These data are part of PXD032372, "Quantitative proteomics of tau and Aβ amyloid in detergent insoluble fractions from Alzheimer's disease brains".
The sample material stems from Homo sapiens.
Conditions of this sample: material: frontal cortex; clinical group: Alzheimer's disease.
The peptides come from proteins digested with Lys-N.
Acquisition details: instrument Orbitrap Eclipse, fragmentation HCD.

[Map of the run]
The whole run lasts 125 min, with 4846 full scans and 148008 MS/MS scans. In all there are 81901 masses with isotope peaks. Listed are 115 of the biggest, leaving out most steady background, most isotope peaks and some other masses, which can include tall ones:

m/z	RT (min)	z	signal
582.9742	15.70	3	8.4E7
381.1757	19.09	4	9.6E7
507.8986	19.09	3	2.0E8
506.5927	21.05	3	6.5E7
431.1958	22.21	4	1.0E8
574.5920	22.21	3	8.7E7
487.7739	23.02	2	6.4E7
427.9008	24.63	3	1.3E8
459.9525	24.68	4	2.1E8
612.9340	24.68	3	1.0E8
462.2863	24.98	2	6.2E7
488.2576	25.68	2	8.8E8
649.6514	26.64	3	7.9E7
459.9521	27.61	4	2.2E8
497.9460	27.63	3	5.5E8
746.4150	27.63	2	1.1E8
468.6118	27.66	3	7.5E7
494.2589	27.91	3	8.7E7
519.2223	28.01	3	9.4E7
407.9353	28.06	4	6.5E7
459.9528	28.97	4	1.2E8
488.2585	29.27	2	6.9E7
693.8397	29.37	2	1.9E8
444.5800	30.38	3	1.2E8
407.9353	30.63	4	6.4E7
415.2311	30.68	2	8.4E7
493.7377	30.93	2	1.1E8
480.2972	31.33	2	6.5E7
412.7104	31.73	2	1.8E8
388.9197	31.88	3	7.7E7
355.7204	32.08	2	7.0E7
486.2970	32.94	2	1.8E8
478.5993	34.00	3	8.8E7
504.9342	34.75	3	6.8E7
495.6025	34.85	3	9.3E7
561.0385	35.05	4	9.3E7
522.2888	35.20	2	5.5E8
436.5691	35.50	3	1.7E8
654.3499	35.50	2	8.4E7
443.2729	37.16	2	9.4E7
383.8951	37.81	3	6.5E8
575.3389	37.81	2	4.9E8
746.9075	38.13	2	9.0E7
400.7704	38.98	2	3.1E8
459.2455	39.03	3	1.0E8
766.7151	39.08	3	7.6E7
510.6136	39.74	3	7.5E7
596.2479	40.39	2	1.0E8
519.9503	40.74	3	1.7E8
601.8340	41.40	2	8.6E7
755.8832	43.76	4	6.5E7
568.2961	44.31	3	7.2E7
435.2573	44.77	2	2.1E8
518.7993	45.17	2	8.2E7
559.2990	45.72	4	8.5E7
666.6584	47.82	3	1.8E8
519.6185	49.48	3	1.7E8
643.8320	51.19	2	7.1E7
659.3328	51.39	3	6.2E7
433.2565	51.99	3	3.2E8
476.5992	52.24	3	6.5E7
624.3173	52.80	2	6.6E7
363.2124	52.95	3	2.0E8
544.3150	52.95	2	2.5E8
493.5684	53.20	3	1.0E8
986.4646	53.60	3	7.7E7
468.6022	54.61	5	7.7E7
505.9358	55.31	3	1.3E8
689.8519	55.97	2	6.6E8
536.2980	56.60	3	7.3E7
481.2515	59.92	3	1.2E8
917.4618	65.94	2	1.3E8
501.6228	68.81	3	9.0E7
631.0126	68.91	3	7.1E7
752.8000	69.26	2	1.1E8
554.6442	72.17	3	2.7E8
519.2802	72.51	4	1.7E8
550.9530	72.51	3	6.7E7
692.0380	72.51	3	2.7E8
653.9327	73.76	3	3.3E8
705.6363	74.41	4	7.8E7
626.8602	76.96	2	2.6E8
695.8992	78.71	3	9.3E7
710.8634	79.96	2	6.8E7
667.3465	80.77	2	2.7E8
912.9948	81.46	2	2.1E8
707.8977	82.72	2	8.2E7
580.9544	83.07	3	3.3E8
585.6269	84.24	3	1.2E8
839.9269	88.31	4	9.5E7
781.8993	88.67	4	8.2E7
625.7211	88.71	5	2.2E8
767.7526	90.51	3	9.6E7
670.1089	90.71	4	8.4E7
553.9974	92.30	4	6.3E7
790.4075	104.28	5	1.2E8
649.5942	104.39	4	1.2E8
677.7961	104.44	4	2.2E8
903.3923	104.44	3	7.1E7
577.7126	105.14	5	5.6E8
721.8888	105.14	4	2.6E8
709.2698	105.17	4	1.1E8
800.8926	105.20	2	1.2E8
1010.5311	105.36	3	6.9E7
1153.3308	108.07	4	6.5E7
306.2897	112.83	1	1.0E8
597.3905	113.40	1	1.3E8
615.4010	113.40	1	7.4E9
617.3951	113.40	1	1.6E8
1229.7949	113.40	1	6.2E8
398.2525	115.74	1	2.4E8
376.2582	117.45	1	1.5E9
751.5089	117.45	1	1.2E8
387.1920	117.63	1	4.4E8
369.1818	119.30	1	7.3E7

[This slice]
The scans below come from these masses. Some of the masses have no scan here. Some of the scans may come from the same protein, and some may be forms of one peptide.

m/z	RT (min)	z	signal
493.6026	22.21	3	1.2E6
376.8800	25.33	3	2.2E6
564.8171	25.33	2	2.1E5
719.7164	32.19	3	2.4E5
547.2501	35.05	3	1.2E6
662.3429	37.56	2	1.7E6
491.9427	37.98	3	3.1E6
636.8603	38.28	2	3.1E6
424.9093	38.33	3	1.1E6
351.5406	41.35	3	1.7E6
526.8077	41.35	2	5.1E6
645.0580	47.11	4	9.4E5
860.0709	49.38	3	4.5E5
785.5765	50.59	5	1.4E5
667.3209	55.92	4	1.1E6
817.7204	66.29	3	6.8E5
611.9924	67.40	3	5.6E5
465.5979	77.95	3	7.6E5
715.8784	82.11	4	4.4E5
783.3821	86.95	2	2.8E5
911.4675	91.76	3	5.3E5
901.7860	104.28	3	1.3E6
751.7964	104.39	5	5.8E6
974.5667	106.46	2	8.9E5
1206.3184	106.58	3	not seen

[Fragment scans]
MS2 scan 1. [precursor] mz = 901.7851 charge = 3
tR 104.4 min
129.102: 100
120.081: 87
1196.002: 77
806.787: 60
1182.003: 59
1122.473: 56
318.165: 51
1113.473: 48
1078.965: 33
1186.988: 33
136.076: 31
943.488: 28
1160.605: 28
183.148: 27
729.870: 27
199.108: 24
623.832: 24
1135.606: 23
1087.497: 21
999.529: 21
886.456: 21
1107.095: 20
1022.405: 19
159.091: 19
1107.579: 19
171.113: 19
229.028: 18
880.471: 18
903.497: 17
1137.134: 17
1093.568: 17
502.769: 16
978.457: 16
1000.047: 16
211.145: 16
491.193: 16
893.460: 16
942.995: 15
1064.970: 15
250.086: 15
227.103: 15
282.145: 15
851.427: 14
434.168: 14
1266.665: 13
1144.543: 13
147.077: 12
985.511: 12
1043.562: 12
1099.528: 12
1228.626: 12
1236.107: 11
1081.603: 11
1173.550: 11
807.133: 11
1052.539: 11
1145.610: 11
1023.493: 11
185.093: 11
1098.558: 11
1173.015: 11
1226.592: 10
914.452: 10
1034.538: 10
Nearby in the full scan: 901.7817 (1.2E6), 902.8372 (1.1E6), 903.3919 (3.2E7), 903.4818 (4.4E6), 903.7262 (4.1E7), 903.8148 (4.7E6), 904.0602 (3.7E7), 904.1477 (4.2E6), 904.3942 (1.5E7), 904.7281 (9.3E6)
Fragment annotation:
* 250.09 = y2 +C[Carbamidomethyl]A
* 434.17 = y4 +PS
* 491.19 = y5 +G
* 502.77 = b8²⁺
* 623.83 = b10²⁺ +IE
* 729.87 = b12²⁺ +PD
* 886.46 = b15²⁺ +IEA
* 943.00 = b16²⁺ +L
* 999.53 = b17²⁺ +L
* 1107.10 = b19²⁺ +SQ
* 1135.61 = b20²⁺ +G
* 914.45 = y9-H2O
* 1034.54 = b18-NH3²⁺
* 1098.56 = b19-NH3²⁺
* 120.08 = imm. F
Best match: SRRFQTIDIEPDIEALLSQGPSC[Carbamidomethyl]A
Reliability: highly likely, 90%
From: Glutathione peroxidase 1 (GPX1, P07203)

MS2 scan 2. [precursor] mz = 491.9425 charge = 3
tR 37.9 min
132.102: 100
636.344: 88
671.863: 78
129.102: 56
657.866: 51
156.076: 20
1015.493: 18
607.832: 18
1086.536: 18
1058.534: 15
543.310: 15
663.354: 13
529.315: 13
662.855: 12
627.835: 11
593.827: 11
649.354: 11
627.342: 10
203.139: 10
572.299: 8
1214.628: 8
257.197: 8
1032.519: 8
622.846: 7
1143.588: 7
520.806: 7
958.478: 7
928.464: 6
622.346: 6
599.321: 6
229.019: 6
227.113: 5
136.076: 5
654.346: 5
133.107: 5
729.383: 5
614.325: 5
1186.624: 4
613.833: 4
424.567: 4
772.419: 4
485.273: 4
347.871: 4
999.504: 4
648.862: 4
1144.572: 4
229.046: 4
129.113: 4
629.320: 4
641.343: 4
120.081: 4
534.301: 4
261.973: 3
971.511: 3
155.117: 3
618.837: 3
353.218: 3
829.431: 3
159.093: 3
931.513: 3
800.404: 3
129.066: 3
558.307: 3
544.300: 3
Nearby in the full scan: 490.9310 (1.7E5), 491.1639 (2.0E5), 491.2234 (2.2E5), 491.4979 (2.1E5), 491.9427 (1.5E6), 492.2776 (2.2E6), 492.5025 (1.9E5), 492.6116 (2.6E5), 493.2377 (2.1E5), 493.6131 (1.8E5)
Fragment annotation:
* 132.10 = y1 +L
* 203.14 = y2 +A
* 257.20 = b2 +KK
* 129.10 = b2²⁺
* 543.31 = b9²⁺
* 607.83 = b10²⁺ +E
* 636.34 = b11²⁺ +G
* 671.86 = b12²⁺ +A
* 534.30 = b9-H2O²⁺
* 599.32 = b10-NH3²⁺
* 627.34 = b11-H2O²⁺
* 627.84 = b11-NH3²⁺
* 662.86 = b12-H2O²⁺
* 663.35 = b12-NH3²⁺
* 129.07 = internal-GA
* 129.11 = imm. R
* 159.09 = imm. W
* 133.11 = y1+i
Best match: KKSAQWRTVEGAL
Reliability: almost certain, 99%
From: MICOS complex subunit MIC60 (IMMT, Q16891)

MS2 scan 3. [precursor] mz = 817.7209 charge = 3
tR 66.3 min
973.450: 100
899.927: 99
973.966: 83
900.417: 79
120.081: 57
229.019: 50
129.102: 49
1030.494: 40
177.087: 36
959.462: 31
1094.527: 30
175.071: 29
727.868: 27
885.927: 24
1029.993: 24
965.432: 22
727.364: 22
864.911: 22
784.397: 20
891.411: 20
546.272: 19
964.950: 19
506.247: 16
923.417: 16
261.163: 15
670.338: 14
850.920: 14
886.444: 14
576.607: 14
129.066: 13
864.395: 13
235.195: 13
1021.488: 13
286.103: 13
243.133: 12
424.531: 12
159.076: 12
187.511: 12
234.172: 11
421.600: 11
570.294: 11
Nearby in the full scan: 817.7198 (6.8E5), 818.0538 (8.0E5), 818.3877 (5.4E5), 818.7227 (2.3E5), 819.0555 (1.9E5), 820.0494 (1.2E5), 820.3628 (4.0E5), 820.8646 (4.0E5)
Fragment annotation:
* 177.09 = y2 +SA
* 506.25 = y5 +LES
* 670.34 = b11²⁺
* 727.36 = b12²⁺ +N
* 784.40 = b13²⁺ +N
* 864.40 = b14²⁺ +C[Carbamidomethyl]
* 899.93 = b15²⁺ +A
* 973.45 = b16²⁺ +F
* 1029.99 = b17²⁺ +L
* 1094.53 = b18²⁺ +E
* 159.08 = y2-H2O
* 891.41 = b15-NH3²⁺
* 964.95 = b16-NH3²⁺
* 1021.49 = b17-NH3²⁺
* 175.07 = internal-SS
* 243.13 = internal-LE
* 120.08 = imm. F
* 727.87 = b12²⁺+i
* 1030.49 = b17²⁺+i
Best match: KEQGQNLARQWNNC[Carbamidomethyl]AFLESSA
Reliability: highly likely, 90%
From: Ras-related protein Rap-1b (RAP1B, P61224) (or a close relative)

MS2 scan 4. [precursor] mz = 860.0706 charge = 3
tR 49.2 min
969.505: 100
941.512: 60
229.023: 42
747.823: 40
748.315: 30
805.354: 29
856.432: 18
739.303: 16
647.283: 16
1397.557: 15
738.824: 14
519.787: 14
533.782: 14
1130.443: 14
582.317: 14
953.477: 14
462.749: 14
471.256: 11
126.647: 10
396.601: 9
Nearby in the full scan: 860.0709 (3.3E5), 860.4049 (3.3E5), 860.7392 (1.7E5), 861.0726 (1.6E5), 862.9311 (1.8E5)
Fragment annotation:
* 1130.44 = y10
* 805.35 = y15²⁺
* 856.43 = b8
* 969.51 = b9 +L
* 533.78 = b10²⁺ +P
* 582.32 = b11²⁺ +P
* 1397.56 = y13-H2O
* 747.82 = y14-H2O²⁺
* 748.32 = y14-NH3²⁺
* 953.48 = b18-NH3²⁺
Best match: KRLNDN[Deamidated]GGLPPVSVDTEESHDSNP
Reliability: about even, 50%
Alternative assignments: KRLN[Deamidated]DNGGLPPVSVDTEESHDSNP - less likely, 10%
From: Isoform 2 of Neuronal-specific septin-3 (SEPTIN3, Q9UH03-2), if the peptide is right

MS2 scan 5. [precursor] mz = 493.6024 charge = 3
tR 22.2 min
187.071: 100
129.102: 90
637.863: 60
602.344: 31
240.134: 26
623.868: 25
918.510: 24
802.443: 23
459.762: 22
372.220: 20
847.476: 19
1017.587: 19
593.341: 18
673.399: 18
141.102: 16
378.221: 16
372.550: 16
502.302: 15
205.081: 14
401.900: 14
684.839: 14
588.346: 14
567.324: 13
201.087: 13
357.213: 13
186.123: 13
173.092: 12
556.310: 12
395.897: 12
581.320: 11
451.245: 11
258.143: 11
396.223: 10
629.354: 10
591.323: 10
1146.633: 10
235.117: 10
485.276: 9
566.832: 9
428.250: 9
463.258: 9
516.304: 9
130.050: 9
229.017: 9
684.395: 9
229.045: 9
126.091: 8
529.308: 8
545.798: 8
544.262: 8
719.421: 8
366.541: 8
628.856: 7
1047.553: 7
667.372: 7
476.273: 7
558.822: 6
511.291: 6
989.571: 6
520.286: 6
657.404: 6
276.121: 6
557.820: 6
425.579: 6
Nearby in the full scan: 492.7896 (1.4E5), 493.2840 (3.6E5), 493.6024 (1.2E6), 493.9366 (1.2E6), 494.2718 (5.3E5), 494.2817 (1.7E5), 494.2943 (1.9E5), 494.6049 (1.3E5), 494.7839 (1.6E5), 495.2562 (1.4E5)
Fragment annotation:
* 205.08 = y2 +EG
* 276.12 = y3 +A
* 258.14 = b2 +KE
* 357.21 = b3 +V
* 428.25 = b4 +A
* 485.28 = b5 +G
* 556.31 = b6 +A
* 684.40 = b7 +K
* 918.51 = b9 +PH
* 459.76 = b9²⁺
* 516.30 = b10²⁺ +I
* 566.83 = b11²⁺ +T
* 602.34 = b12²⁺ +A
* 637.86 = b13²⁺ +A
* 187.07 = y2-H2O
* 240.13 = b2-H2O
* 667.37 = b7-NH3
* 451.25 = b9-NH3²⁺
* 557.82 = b11-H2O²⁺
* 593.34 = b12-H2O²⁺
* 628.86 = b13-H2O²⁺
* 629.35 = b13-NH3²⁺
* 173.09 = internal-TA
* 201.09 = internal-AE
* 235.12 = internal-PH
* 520.29 = internal-PHITA
* 591.32 = internal-PHITAA
Best match: KEVAGAKPHITAAEG
Reliability: almost certain, 99%
From: MICOS complex subunit MIC60 (IMMT, Q16891)

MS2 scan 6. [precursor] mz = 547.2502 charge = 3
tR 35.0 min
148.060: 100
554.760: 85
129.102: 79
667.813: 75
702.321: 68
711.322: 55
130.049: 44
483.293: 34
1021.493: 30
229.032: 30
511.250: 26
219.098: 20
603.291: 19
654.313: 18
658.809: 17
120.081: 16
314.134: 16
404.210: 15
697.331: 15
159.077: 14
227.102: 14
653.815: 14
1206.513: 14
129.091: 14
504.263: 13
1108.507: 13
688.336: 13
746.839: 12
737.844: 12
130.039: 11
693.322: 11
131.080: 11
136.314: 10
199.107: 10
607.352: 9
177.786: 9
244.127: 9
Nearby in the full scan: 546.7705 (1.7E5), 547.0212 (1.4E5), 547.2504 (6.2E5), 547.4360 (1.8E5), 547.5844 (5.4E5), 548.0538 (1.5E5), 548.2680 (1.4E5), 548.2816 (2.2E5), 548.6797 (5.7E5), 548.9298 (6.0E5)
Fragment annotation:
* 148.06 = y1 +E
* 219.10 = y2 +A
* 603.29 = b6
* 1021.49 = b9 +RFD
* 511.25 = b9²⁺
* 1108.51 = b10 +S
* 554.76 = b10²⁺
* 667.81 = b12²⁺ +PE
* 711.32 = b13²⁺ +S
* 746.84 = b14²⁺ +A
* 130.05 = y1-H2O
* 658.81 = b12-H2O²⁺
* 702.32 = b13-H2O²⁺
* 737.84 = b14-H2O²⁺
* 131.08 = internal-GT-CO
* 159.08 = internal-GT
* 199.11 = internal-PE-CO
* 227.10 = internal-PE
* 314.13 = internal-SPE
* 120.08 = imm. F
Best match: KGC[Carbamidomethyl]GTVRFDSPESAE
Reliability: highly likely, 90%
From: Myelin expression factor 2 (MYEF2, Q9P2K5)

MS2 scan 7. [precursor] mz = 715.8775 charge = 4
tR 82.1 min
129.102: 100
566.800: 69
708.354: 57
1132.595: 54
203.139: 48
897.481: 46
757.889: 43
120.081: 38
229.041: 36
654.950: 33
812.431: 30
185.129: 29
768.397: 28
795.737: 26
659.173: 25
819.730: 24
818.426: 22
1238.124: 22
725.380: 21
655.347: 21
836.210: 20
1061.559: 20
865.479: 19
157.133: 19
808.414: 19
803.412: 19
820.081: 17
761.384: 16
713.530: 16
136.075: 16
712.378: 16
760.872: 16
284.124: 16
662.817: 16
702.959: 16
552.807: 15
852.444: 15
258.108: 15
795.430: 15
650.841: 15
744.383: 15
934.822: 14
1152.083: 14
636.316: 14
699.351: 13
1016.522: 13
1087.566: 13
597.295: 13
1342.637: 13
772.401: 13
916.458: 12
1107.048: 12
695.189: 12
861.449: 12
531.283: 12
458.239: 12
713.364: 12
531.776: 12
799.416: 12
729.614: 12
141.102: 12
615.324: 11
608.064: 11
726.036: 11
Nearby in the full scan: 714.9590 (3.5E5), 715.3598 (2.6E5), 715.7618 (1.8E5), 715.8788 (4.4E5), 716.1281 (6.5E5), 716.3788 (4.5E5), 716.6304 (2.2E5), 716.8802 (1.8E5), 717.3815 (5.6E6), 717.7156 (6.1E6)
Fragment annotation:
* 203.14 = y2 +LA
* 129.10 = b2²⁺ +KK
* 1061.56 = b9
* 531.28 = b9²⁺
* 1132.60 = b10 +A
* 566.80 = b10²⁺
* 615.32 = b11²⁺ +P
* 650.84 = b12²⁺ +A
* 708.35 = b13²⁺ +D
* 757.89 = b14²⁺ +V
* 808.41 = b15²⁺ +T
* 916.46 = b17²⁺ +SE
* 1087.57 = b20²⁺ +KDV
* 725.38 = b20³⁺
* 185.13 = y2-H2O
* 772.40 = y15-NH3²⁺
* 1152.08 = y22-NH3²⁺
* 699.35 = b13-H2O²⁺
* 799.42 = b15-H2O²⁺
* 284.12 = internal-PAD
* 120.08 = imm. F
Best match: KKLGNNC[Carbamidomethyl]VFAPADVTSEKDVQTALALA
Reliability: highly likely, 90%
From: 3-hydroxyacyl-CoA dehydrogenase type-2 (HSD17B10, Q99714)

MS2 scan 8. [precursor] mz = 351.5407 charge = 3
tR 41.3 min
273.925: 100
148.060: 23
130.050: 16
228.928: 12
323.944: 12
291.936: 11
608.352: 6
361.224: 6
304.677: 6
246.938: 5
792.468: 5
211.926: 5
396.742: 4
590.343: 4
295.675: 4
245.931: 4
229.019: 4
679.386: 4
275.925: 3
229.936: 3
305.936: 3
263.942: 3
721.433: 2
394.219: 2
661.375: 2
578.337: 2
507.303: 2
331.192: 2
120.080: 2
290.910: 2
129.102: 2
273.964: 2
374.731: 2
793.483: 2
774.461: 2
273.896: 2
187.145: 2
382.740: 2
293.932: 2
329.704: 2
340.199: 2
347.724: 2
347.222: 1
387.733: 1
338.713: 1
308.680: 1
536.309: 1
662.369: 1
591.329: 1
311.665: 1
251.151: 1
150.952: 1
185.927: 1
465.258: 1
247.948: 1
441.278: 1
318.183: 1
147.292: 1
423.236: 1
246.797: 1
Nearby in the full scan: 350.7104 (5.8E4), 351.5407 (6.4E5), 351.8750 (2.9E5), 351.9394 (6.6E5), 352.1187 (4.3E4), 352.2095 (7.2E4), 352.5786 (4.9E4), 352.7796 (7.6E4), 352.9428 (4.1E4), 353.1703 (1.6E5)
Fragment annotation:
* 148.06 = y1 +E
* 394.22 = b3 +KQH
* 507.30 = b4 +I
* 608.35 = b5 +T
* 304.68 = b5²⁺
* 721.43 = b6 +L
* 361.22 = b6²⁺
* 792.47 = b7 +A
* 396.74 = b7²⁺
* 130.05 = y1-H2O
* 120.08 = b2-H2O²⁺
* 590.34 = b5-H2O
* 591.33 = b5-NH3
* 295.68 = b5-H2O²⁺
* 774.46 = b7-H2O
* 387.73 = b7-H2O²⁺
Best match: KQHITLALE
Reliability: almost certain, 99%
From: MICOS complex subunit MIC60 (IMMT, Q16891)

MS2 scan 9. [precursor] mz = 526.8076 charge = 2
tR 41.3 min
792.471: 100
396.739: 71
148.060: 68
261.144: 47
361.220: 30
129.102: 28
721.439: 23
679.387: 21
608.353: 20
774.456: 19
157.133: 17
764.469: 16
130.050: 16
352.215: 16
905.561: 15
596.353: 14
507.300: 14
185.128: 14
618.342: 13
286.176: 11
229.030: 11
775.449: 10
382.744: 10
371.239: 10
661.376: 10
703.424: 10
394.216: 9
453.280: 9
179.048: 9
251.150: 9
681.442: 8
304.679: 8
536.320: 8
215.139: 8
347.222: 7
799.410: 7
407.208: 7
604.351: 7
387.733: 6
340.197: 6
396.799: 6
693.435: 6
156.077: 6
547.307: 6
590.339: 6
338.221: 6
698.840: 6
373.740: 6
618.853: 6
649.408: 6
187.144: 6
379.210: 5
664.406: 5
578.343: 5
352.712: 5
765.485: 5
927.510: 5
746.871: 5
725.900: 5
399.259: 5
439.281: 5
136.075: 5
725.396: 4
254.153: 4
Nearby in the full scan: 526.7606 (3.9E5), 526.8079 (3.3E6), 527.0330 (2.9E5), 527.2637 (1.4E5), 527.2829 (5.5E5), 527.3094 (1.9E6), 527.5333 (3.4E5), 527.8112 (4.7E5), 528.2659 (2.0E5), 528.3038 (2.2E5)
Same neutral mass as scan 8, in a different charge state and at about the same time. The peaks in common include scan 8's b4, b5, b5²⁺, b6, b6²⁺, b7, b7²⁺ and y1.
Fragment annotation:
* 148.06 = y1 +E
* 261.14 = y2 +L
* 394.22 = b3 +KQH
* 507.30 = b4 +I
* 254.15 = b4²⁺
* 608.35 = b5 +T
* 304.68 = b5²⁺
* 721.44 = b6 +L
* 361.22 = b6²⁺
* 792.47 = b7 +A
* 396.74 = b7²⁺
* 905.56 = b8 +L
* 453.28 = b8²⁺
* 130.05 = y1-H2O
* 590.34 = b5-H2O
* 703.42 = b6-H2O
* 352.22 = b6-H2O²⁺
* 352.71 = b6-NH3²⁺
* 774.46 = b7-H2O
* 775.45 = b7-NH3
* 387.73 = b7-H2O²⁺
* 693.44 = a6
* 157.13 = internal-LA-CO
* 185.13 = internal-LA
* 187.14 = internal-IT-CO
* 215.14 = internal-IT
* 251.15 = internal-HI
* 286.18 = internal-TLA
* 379.21 = internal-QHI
* 399.26 = internal-ITLA
Best match: KQHITLALE
Reliability: almost certain, 99%
From: MICOS complex subunit MIC60 (IMMT, Q16891)

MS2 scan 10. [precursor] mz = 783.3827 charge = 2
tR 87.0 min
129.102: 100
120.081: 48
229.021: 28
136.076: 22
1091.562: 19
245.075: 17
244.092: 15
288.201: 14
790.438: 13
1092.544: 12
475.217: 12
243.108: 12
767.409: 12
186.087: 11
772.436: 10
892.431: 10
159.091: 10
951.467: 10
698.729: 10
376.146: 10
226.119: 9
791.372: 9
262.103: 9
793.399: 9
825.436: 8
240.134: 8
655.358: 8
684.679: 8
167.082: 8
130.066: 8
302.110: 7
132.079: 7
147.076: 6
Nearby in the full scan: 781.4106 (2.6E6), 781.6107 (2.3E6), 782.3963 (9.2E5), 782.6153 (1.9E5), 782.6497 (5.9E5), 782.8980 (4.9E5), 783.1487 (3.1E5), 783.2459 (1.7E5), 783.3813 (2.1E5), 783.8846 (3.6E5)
Fragment annotation:
* 262.10 = y2 +QD
* 376.15 = y4 +GG
* 475.22 = y5 +V
* 790.44 = b7
* 1091.56 = b9 +WD
* 244.09 = y2-H2O
* 245.08 = y2-NH3
* 226.12 = b2-NH3
* 772.44 = b7-H2O
* 243.11 = internal-GGQ
* 120.08 = imm. F
* 159.09 = imm. W
Best match: KNISFTVWDVGGQD
Reliability: highly likely, 90%
From: ADP-ribosylation factor 1 (ARF1, P84077) (or a close relative)

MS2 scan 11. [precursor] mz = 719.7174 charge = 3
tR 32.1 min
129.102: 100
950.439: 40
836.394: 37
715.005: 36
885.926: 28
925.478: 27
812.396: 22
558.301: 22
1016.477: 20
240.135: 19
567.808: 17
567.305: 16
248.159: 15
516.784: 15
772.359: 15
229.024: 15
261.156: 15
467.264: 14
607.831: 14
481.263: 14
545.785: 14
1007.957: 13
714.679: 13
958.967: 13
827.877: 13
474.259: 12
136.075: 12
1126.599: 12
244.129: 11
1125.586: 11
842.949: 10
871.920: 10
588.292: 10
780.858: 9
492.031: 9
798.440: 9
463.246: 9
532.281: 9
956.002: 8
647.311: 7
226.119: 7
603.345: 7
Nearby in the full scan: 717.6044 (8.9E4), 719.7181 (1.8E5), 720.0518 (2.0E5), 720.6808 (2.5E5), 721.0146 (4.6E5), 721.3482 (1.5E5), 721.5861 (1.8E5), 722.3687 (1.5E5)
Fragment annotation:
* 248.16 = y2 +TK
* 474.26 = y4 +PE
* 588.29 = y5 +N
* 812.40 = y7 +SH
* 925.48 = y8 +I
* 463.25 = y8²⁺
* 1125.59 = y10 +TV
* 481.26 = b9²⁺
* 516.78 = b10²⁺ +A
* 567.31 = b11²⁺ +T
* 129.10 = y1-H2O
* 836.39 = y16-NH3²⁺
* 558.30 = b11-H2O²⁺
* 607.83 = b12-H2O²⁺
* 136.08 = imm. Y
* 567.81 = b11²⁺+i
* 1126.60 = y10+i
Best match: KLARASGNYATVISHNPETK
Reliability: highly likely, 90%
From: Large ribosomal subunit protein uL2 (RPL8, P62917)

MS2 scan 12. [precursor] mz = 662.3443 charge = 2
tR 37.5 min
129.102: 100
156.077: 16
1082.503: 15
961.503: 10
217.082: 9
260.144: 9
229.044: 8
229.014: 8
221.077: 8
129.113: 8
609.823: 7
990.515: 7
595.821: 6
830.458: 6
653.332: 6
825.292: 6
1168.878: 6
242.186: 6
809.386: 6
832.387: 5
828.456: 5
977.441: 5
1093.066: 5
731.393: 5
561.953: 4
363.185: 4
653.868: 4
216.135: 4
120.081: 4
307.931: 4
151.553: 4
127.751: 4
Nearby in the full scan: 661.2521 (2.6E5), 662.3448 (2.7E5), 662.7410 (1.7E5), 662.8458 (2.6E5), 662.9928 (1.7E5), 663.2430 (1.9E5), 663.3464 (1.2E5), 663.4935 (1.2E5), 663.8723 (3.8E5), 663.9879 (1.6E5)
Fragment annotation:
* 363.19 = y3 +KES
* 1082.50 = y10
* 242.19 = b2 +KI
* 731.39 = b7
* 830.46 = b8 +V
* 961.50 = b9 +M
* 609.82 = b11²⁺ +KE
* 217.08 = y2-H2O
Best match: KISSVSEVMKES
Reliability: almost certain, 99%
From: MICOS complex subunit MIC60 (IMMT, Q16891)

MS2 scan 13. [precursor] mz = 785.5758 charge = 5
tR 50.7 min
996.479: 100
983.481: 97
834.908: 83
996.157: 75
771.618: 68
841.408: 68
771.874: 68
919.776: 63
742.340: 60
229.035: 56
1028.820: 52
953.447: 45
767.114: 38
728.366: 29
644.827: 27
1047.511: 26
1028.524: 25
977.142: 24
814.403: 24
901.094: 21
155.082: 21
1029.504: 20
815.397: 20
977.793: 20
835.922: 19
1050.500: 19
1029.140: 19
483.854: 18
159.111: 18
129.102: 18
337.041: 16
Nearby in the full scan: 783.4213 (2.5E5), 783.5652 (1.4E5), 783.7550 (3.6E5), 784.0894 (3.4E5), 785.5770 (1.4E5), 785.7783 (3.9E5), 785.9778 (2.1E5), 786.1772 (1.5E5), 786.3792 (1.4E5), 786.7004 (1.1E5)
Fragment annotation:
* 644.83 = y11²⁺
* 834.91 = y15²⁺
* 983.48 = y18²⁺ +PAE
* 1047.51 = y19²⁺ +Q
* 814.40 = y22³⁺ +PHL
* 919.78 = y26³⁺
* 953.45 = y27³⁺ +T
* 977.14 = y28³⁺ +A
* 996.16 = y29³⁺ +G
* 742.34 = b7
* 841.41 = b8 +V
* 155.08 = internal-PG
Best match: [Acetyl]-ADANKAEVPGATGGDSPHLQPAEPPGEPRREPHPAEAE
Reliability: highly likely, 90%
From: Myelin expression factor 2 (MYEF2, Q9P2K5)

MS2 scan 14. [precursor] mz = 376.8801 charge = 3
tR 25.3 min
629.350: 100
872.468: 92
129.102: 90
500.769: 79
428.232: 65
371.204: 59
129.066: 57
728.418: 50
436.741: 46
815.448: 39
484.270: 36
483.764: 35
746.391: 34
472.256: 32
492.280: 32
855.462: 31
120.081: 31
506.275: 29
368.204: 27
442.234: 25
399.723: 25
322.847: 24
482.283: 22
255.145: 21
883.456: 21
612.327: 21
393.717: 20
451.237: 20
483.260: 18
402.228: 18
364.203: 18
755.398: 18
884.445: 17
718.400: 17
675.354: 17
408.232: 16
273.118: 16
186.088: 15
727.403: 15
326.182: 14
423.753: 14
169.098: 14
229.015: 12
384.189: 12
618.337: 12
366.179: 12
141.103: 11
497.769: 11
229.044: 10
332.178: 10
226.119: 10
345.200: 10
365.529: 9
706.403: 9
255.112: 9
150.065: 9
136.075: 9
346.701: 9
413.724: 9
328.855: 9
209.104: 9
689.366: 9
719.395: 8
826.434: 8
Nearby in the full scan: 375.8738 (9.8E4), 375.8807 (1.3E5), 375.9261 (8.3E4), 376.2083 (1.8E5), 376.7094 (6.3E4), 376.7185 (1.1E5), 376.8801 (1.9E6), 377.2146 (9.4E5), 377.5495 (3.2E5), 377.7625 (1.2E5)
Fragment annotation:
* 255.15 = y2 +HV
* 326.18 = y3 +A
* 482.28 = y4 +R
* 629.35 = y5 +F
* 728.42 = y6 +V
* 815.45 = y7 +S
* 408.23 = y7²⁺
* 872.47 = y8 +G
* 436.74 = y8²⁺
* 472.26 = y9²⁺ +A
* 500.77 = y10²⁺ +G
* 402.23 = b8²⁺
* 506.28 = b10²⁺ +AH
* 612.33 = y5-NH3
* 399.72 = y7-NH3²⁺
* 428.23 = y8-NH3²⁺
* 169.10 = b2-NH3
* 120.08 = b3-H2O²⁺
* 384.19 = b5-NH3
* 483.26 = b6-NH3
* 393.72 = b8-NH3²⁺
* 497.77 = b10-NH3²⁺
* 371.20 = precursor-NH3³⁺
* 129.07 = internal-GA
* 186.09 = internal-GAG
* 209.10 = internal-AH
* 273.12 = internal-GAGS
Best match: KGAGSVFRAHV
Reliability: almost certain, 99%
From: Large ribosomal subunit protein uL2 (RPL8, P62917)

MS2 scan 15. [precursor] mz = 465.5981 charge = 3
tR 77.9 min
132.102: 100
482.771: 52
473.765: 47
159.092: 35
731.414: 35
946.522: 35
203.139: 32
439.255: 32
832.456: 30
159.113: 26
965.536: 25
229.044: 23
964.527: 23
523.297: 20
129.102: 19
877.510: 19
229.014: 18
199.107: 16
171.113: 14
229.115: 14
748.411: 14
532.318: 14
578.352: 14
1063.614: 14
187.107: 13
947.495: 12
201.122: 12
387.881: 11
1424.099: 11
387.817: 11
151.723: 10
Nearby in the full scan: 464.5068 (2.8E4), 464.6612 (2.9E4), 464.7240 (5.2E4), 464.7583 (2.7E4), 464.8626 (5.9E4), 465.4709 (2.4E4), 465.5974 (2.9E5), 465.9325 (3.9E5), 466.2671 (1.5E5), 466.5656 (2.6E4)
Fragment annotation:
* 132.10 = y1 +L
* 203.14 = y2 +A
* 877.51 = b7
* 439.26 = b7²⁺
* 964.53 = b8 +S
* 482.77 = b8²⁺
* 1063.61 = b9 +V
* 946.52 = b8-H2O
* 947.50 = b8-NH3
* 473.77 = b8-H2O²⁺
* 523.30 = b9-H2O²⁺
* 159.11 = internal-SV-CO
* 187.11 = internal-SV
* 201.12 = internal-LS
* 159.09 = imm. W
* 965.54 = b8+i
Best match: KAHQLWLSVEAL
Reliability: highly likely, 90%
From: MICOS complex subunit MIC60 (IMMT, Q16891)

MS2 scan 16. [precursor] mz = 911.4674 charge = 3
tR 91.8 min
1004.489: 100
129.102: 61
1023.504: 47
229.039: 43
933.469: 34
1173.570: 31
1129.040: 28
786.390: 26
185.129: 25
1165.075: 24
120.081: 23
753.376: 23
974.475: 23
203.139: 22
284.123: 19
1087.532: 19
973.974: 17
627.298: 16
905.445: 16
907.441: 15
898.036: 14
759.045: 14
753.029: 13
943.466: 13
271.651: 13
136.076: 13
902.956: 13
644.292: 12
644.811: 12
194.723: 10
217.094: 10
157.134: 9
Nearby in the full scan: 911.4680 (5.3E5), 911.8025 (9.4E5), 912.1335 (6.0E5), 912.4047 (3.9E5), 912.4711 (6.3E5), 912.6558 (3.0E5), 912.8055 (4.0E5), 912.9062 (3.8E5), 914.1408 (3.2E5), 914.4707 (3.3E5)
Against scan 7, this peptide measures about 128.10 Da lighter. Recurring here: that scan's y2. Shifted by that mass, divided by the ion's charge: that scan's b9 to 933.47 (b8 here), b10 to 1004.49 (b9 here), b20²⁺ to 1023.50 (b19²⁺ here).
Fragment annotation:
* 203.14 = y2 +LA
* 786.39 = b7
* 933.47 = b8 +F
* 1004.49 = b9 +A
* 973.97 = b18²⁺
* 1023.50 = b19²⁺ +V
* 1087.53 = b20²⁺ +Q
* 1173.57 = b22²⁺ +TA
* 185.13 = y2-H2O
* 907.44 = b17-H2O²⁺
* 1129.04 = b21-H2O²⁺
* 1165.08 = b22-NH3²⁺
* 284.12 = internal-PAD
* 120.08 = imm. F
* 974.48 = b18²⁺+i
Best match: KLGNNC[Carbamidomethyl]VFAPADVTSEKDVQTALALA
Reliability: highly likely, 90%
From: 3-hydroxyacyl-CoA dehydrogenase type-2 (HSD17B10, Q99714)

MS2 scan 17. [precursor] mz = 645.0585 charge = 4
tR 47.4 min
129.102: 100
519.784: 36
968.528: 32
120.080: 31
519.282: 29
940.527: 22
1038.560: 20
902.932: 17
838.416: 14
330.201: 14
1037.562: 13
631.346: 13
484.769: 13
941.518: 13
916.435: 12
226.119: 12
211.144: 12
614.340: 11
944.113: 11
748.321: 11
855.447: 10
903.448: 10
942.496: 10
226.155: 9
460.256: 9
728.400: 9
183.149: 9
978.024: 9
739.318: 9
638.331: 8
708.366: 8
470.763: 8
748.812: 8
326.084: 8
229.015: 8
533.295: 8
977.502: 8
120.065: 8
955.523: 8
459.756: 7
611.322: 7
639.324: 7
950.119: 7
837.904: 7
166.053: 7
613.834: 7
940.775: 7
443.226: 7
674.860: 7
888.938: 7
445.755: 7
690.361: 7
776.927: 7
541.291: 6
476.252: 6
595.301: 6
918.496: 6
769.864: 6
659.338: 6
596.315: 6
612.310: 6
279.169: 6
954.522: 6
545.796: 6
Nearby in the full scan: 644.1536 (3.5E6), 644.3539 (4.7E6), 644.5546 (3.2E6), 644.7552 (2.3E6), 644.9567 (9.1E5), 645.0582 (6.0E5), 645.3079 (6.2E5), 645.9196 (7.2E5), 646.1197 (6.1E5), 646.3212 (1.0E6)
Fragment annotation:
* 855.45 = b8
* 968.53 = b9 +L
* 484.77 = b9²⁺
* 533.30 = b10²⁺ +P
* 631.35 = b12²⁺ +PV
* 674.86 = b13²⁺ +S
* 748.32 = y14-NH3²⁺
* 838.42 = b8-NH3
* 476.25 = b9-NH3²⁺
* 940.53 = a9
Best match: KRLNDNGGLPPVSVDTEESHDSNP
Reliability: about even, 60%
From: Isoform 2 of Neuronal-specific septin-3 (SEPTIN3, Q9UH03-2), if the peptide is right

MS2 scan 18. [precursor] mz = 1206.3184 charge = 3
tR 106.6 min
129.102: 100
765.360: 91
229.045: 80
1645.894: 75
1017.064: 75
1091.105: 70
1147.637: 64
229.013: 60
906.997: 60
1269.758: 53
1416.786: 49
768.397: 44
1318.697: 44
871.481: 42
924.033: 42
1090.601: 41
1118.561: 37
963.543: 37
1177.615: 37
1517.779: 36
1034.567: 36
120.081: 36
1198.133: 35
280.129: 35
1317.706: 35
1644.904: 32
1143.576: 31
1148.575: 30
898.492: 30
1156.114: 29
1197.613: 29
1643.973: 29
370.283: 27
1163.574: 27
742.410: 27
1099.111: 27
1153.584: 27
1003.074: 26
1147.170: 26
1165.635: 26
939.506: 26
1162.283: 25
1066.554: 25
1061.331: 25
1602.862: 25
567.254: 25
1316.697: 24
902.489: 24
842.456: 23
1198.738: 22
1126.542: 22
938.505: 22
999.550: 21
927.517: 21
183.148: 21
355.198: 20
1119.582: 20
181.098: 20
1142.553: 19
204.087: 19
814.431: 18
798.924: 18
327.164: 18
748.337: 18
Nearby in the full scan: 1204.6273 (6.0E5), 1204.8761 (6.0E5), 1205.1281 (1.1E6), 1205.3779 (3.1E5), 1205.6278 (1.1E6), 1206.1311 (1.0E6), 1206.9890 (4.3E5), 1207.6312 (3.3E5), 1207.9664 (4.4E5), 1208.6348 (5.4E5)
Fragment annotation:
* 768.40 = y7
* 938.51 = y9 +AV
* 1066.55 = y10 +Q
* 1165.64 = y11 +V
* 871.48 = b16²⁺
* 907.00 = b17²⁺ +A
* 963.54 = b18²⁺ +I
* 1034.57 = b20²⁺ +AA
* 1147.64 = y11-H2O
* 1602.86 = y16-H2O
* 798.92 = b15-NH3²⁺
* 898.49 = b17-NH3²⁺
* 1416.79 = b28-NH3²⁺
* 939.51 = y9+i
Best match: KSLEDALRQTASVTLQAIAAQNAAVQAVNAHSNIL
Reliability: about even, 60%
From: MICOS complex subunit MIC60 (IMMT, Q16891), if the peptide is right

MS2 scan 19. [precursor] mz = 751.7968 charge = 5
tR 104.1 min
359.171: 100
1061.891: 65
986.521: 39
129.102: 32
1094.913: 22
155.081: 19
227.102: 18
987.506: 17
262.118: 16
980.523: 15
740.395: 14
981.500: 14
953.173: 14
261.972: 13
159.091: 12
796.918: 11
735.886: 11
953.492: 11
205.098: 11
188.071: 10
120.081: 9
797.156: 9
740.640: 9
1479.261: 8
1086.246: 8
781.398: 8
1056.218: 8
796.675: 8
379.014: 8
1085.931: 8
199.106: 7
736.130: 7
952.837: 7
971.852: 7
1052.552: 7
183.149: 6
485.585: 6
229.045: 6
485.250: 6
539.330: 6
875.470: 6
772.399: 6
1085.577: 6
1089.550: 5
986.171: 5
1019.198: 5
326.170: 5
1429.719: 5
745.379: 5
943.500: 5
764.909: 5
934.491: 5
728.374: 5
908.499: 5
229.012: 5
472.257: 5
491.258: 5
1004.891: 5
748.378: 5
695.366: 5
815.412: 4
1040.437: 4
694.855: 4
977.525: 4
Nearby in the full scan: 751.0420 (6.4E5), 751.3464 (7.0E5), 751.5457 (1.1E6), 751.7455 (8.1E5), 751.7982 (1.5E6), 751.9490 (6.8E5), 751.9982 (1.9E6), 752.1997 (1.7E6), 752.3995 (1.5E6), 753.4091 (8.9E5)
Fragment annotation:
* 205.10 = y1 +W
* 262.12 = y2 +G
* 359.17 = y3 +P
* 472.26 = y4 +L
* 934.49 = b16²⁺
* 952.84 = b24³⁺
* 1479.26 = b25²⁺ +T
* 986.52 = b25³⁺
* 1061.89 = b27³⁺ +PE
* 1094.91 = b28³⁺ +V
* 953.49 = b8-H2O
* 155.08 = internal-PG
* 199.11 = internal-TP
* 227.10 = internal-PE
* 326.17 = internal-PEV
* 120.08 = imm. F
* 159.09 = imm. W
* 953.17 = b24³⁺+i
Best match: KVVSQYHELVVQARDDFKRELDSITPEVLPGW as its M+1 isotope
Reliability: highly likely, 90%
From: MICOS complex subunit MIC60 (IMMT, Q16891)

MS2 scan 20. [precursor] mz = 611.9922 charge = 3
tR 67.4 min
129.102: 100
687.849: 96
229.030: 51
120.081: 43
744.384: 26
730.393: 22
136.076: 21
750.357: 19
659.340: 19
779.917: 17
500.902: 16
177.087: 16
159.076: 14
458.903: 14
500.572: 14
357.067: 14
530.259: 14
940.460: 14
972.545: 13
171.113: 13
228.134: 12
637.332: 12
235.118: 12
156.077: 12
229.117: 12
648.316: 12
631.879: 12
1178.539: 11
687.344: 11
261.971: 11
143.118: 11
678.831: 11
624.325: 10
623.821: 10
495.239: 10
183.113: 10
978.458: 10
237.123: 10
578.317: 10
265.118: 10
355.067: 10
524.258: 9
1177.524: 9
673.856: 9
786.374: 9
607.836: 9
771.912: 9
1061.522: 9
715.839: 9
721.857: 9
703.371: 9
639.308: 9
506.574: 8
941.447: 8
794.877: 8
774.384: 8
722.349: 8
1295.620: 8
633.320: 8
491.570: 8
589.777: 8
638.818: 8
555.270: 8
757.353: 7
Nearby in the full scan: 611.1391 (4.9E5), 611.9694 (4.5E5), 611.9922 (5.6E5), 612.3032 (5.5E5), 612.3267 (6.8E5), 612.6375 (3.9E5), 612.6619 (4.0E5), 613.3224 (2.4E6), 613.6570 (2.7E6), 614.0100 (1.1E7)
Fragment annotation:
* 177.09 = y2 +AS
* 623.82 = b11²⁺
* 659.34 = b12²⁺ +A
* 687.85 = b13²⁺ +G
* 779.92 = b15²⁺ +IA
* 159.08 = y2-H2O
* 120.08 = imm. F
* 624.33 = b11²⁺+i
Best match: KFGRVDVAVNC[Carbamidomethyl]AGIAVAS
Reliability: highly likely, 90%
From: 3-hydroxyacyl-CoA dehydrogenase type-2 (HSD17B10, Q99714)

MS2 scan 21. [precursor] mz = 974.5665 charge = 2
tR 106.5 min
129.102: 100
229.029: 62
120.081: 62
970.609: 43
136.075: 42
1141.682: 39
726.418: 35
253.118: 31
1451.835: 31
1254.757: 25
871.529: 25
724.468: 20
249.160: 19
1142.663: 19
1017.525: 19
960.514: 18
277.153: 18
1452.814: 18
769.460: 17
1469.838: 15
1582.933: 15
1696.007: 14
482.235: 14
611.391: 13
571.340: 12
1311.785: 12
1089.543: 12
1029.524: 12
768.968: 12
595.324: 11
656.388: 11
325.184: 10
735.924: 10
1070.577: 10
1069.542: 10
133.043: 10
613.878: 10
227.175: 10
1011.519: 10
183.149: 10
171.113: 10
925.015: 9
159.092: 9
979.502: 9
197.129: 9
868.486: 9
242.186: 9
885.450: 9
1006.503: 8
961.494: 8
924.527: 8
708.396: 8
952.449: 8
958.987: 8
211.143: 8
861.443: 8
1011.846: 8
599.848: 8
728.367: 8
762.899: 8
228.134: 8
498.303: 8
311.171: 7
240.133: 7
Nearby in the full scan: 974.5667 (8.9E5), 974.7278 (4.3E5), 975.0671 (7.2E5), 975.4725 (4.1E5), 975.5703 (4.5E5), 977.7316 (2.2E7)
Fragment annotation:
* 253.12 = y2 +YA
* 242.19 = b2 +KI
* 498.30 = b6
* 611.39 = b7 +L
* 724.47 = b8 +L
* 871.53 = b9 +F
* 970.61 = b10 +V
* 1141.68 = b13 +GGG
* 571.34 = b13²⁺
* 1254.76 = b14 +I
* 1311.79 = b15 +G
* 656.39 = b15²⁺
* 1469.84 = b17 +GT
* 1582.93 = b18 +I
* 1696.01 = b19 +L
* 960.51 = y11-H2O
* 1451.84 = b17-H2O
* 1452.81 = b17-NH3
* 726.42 = b17-H2O²⁺
* 171.11 = internal-GL
* 227.18 = internal-LL
* 228.13 = internal-GGI
* 249.16 = internal-LY-CO
* 277.15 = internal-LY
* 120.08 = imm. F
* 136.08 = imm. Y
Best match: KIAGAGLLFVGGGIGGTILYA
Reliability: almost certain, 99%
From: MICOS complex subunit MIC60 (IMMT, Q16891)

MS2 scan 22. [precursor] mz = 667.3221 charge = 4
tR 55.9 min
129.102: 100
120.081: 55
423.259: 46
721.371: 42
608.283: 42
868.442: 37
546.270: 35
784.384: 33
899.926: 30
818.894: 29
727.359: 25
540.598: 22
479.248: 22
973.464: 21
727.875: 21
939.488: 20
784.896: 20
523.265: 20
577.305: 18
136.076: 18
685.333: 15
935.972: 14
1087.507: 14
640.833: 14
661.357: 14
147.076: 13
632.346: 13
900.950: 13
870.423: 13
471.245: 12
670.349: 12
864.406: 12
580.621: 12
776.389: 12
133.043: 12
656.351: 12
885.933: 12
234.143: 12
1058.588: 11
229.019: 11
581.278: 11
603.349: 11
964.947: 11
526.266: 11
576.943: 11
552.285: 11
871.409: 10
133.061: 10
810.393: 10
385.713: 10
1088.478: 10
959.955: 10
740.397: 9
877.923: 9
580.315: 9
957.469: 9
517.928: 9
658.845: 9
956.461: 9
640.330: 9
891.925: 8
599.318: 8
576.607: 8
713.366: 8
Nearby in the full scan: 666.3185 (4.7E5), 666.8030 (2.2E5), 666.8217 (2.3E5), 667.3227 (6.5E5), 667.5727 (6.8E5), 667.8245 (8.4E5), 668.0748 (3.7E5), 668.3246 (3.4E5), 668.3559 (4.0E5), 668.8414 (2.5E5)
Compared with scan 3, the neutral mass is about 215.12 Da heavier. The peaks in common include that scan's b11²⁺, b12²⁺, b13²⁺, b14²⁺, b15²⁺ and b16²⁺. Moved by the same mass: that scan's y5 to 721.37 (y7 here).
Fragment annotation:
* 234.14 = y2 +KS
* 479.25 = y5 +SSA
* 608.28 = y6 +E
* 721.37 = y7 +L
* 868.44 = y8 +F
* 939.49 = y9 +A
* 685.33 = b6
* 577.31 = b10²⁺
* 670.35 = b11²⁺ +W
* 727.36 = b12²⁺ +N
* 784.38 = b13²⁺ +N
* 523.27 = b13³⁺
* 864.41 = b14²⁺ +C[Carbamidomethyl]
* 576.61 = b14³⁺
* 899.93 = b15²⁺ +A
* 973.46 = b16²⁺ +F
* 964.95 = b16-NH3²⁺
* 471.25 = internal-RQW
* 120.08 = imm. F
* 133.04 = imm. C(cam)
* 576.94 = b14³⁺+i
Best match: KEQGQNLARQWNNC[Carbamidomethyl]AFLESSAKS
Reliability: almost certain, 99%
From: Ras-related protein Rap-1b (RAP1B, P61224) (or a close relative)

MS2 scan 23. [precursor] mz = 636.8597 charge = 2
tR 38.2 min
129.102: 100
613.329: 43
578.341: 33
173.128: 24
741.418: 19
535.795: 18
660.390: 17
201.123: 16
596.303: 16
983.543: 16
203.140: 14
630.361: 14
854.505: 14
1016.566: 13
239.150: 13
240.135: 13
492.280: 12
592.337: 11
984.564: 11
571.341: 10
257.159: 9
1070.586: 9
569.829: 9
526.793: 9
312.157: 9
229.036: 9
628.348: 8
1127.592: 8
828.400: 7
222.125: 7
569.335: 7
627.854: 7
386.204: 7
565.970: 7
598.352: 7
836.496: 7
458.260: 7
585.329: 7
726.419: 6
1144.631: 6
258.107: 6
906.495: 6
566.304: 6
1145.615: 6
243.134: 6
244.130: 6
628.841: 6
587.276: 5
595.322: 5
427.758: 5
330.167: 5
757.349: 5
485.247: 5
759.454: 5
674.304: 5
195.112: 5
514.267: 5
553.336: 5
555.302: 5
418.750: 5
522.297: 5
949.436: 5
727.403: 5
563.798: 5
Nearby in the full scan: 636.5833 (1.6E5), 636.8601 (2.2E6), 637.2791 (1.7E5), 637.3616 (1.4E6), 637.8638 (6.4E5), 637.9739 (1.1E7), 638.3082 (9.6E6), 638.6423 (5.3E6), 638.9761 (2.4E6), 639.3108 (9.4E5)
Fragment annotation:
* 203.14 = y2 +LA
* 660.39 = y6
* 759.45 = y7 +V
* 1016.57 = y9 +EQ
* 1144.63 = y10 +Q
* 257.16 = b2 +KQ
* 386.20 = b3 +E
* 514.27 = b4 +Q
* 613.33 = b5 +V
* 741.42 = b6 +K
* 854.51 = b7 +I
* 427.76 = b7²⁺
* 983.54 = b8 +E
* 492.28 = b8²⁺
* 1070.59 = b9 +S
* 535.80 = b9²⁺
* 592.34 = b10²⁺ +L
* 1127.59 = y10-NH3
* 563.80 = y10-H2O²⁺
* 239.15 = b2-H2O
* 240.14 = b2-NH3
* 595.32 = b5-H2O
* 596.30 = b5-NH3
* 836.50 = b7-H2O
* 418.75 = b7-H2O²⁺
* 526.79 = b9-H2O²⁺
* 627.85 = precursor-H2O²⁺
* 628.35 = precursor-NH3²⁺
* 173.13 = internal-SL-CO
* 201.12 = internal-SL
* 243.13 = internal-IE
* 258.11 = internal-QE
* 312.16 = internal-IES-H2O
* 330.17 = internal-IES
* 458.26 = internal-KIES
Best match: KQEQVKIESLA
Reliability: almost certain, 99%
From: MICOS complex subunit MIC60 (IMMT, Q16891)

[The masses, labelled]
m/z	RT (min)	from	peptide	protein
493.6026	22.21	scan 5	KEVAGAKPHITAAEG	IMMT
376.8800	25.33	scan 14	KGAGSVFRAHV	RPL8
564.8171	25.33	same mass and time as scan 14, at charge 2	KGAGSVFRAHV	RPL8
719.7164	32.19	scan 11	KLARASGNYATVISHNPETK	RPL8
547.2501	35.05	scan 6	KGC[Carbamidomethyl]GTVRFDSPESAE	MYEF2
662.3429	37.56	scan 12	KISSVSEVMKES	IMMT
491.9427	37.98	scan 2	KKSAQWRTVEGAL	IMMT
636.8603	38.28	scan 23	KQEQVKIESLA	IMMT
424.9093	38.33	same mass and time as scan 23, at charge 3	KQEQVKIESLA	IMMT
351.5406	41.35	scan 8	KQHITLALE	IMMT
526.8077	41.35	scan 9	KQHITLALE	IMMT
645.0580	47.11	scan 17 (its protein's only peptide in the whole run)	KRLNDNGGLPPVSVDTEESHDSNP (uncertain)	SEPTIN3, if the peptide is right (rests on one peptide)
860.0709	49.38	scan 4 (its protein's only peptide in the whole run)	KRLNDN[Deamidated]GGLPPVSVDTEESHDSNP (only a guess)	SEPTIN3, if the peptide is right (rests on one peptide)
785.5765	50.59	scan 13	[Acetyl]-ADANKAEVPGATGGDSPHLQPAEPPGEPRREPHPAEAE	MYEF2
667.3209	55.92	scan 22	KEQGQNLARQWNNC[Carbamidomethyl]AFLESSAKS	RAP1B (or a close relative)
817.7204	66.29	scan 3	KEQGQNLARQWNNC[Carbamidomethyl]AFLESSA	RAP1B (or a close relative)
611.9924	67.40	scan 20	KFGRVDVAVNC[Carbamidomethyl]AGIAVAS	HSD17B10
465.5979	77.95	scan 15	KAHQLWLSVEAL	IMMT
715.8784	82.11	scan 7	KKLGNNC[Carbamidomethyl]VFAPADVTSEKDVQTALALA	HSD17B10
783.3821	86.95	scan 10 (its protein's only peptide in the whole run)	KNISFTVWDVGGQD	ARF1 (or a close relative) (rests on one peptide)
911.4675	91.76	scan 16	KLGNNC[Carbamidomethyl]VFAPADVTSEKDVQTALALA	HSD17B10
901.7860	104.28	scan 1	SRRFQTIDIEPDIEALLSQGPSC[Carbamidomethyl]A	GPX1
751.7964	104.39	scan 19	KVVSQYHELVVQARDDFKRELDSITPEVLPGW as its M+1 isotope	IMMT
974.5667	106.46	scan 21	KIAGAGLLFVGGGIGGTILYA	IMMT
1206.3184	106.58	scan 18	KSLEDALRQTASVTLQAIAAQNAAVQAVNAHSNIL (uncertain)	IMMT, if the peptide is right

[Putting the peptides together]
- Scans 2, 5, 8, 9, 12, 15, 19, 21 and 23: 8 peptides of MICOS complex subunit MIC60 (IMMT, Q16891). These scans cover residues 45-65, 110-121, 211-221, 269-281, 315-329, 353-384, 427-435 and 565-576 of its 758 residues. Scan 18 may belong here too.
- Scans 3 and 22: 2 peptides of Ras-related protein Rap-1b (RAP1B, P61224). These scans cover residues 128-150 of its 184 residues. Each could also come from a close relative.
- Scans 6 and 13: 2 peptides of Myelin expression factor 2 (MYEF2, Q9P2K5). These scans cover residues 2-39 and 562-576 of its 600 residues.
- Scans 7, 16 and 20: 3 peptides of 3-hydroxyacyl-CoA dehydrogenase type-2 (HSD17B10, Q99714). These scans cover residues 52-78 and 81-98 of its 261 residues.
- Scans 11 and 14: 2 peptides of Large ribosomal subunit protein uL2 (RPL8, P62917). These scans cover residues 10-20 and 125-144 of its 257 residues.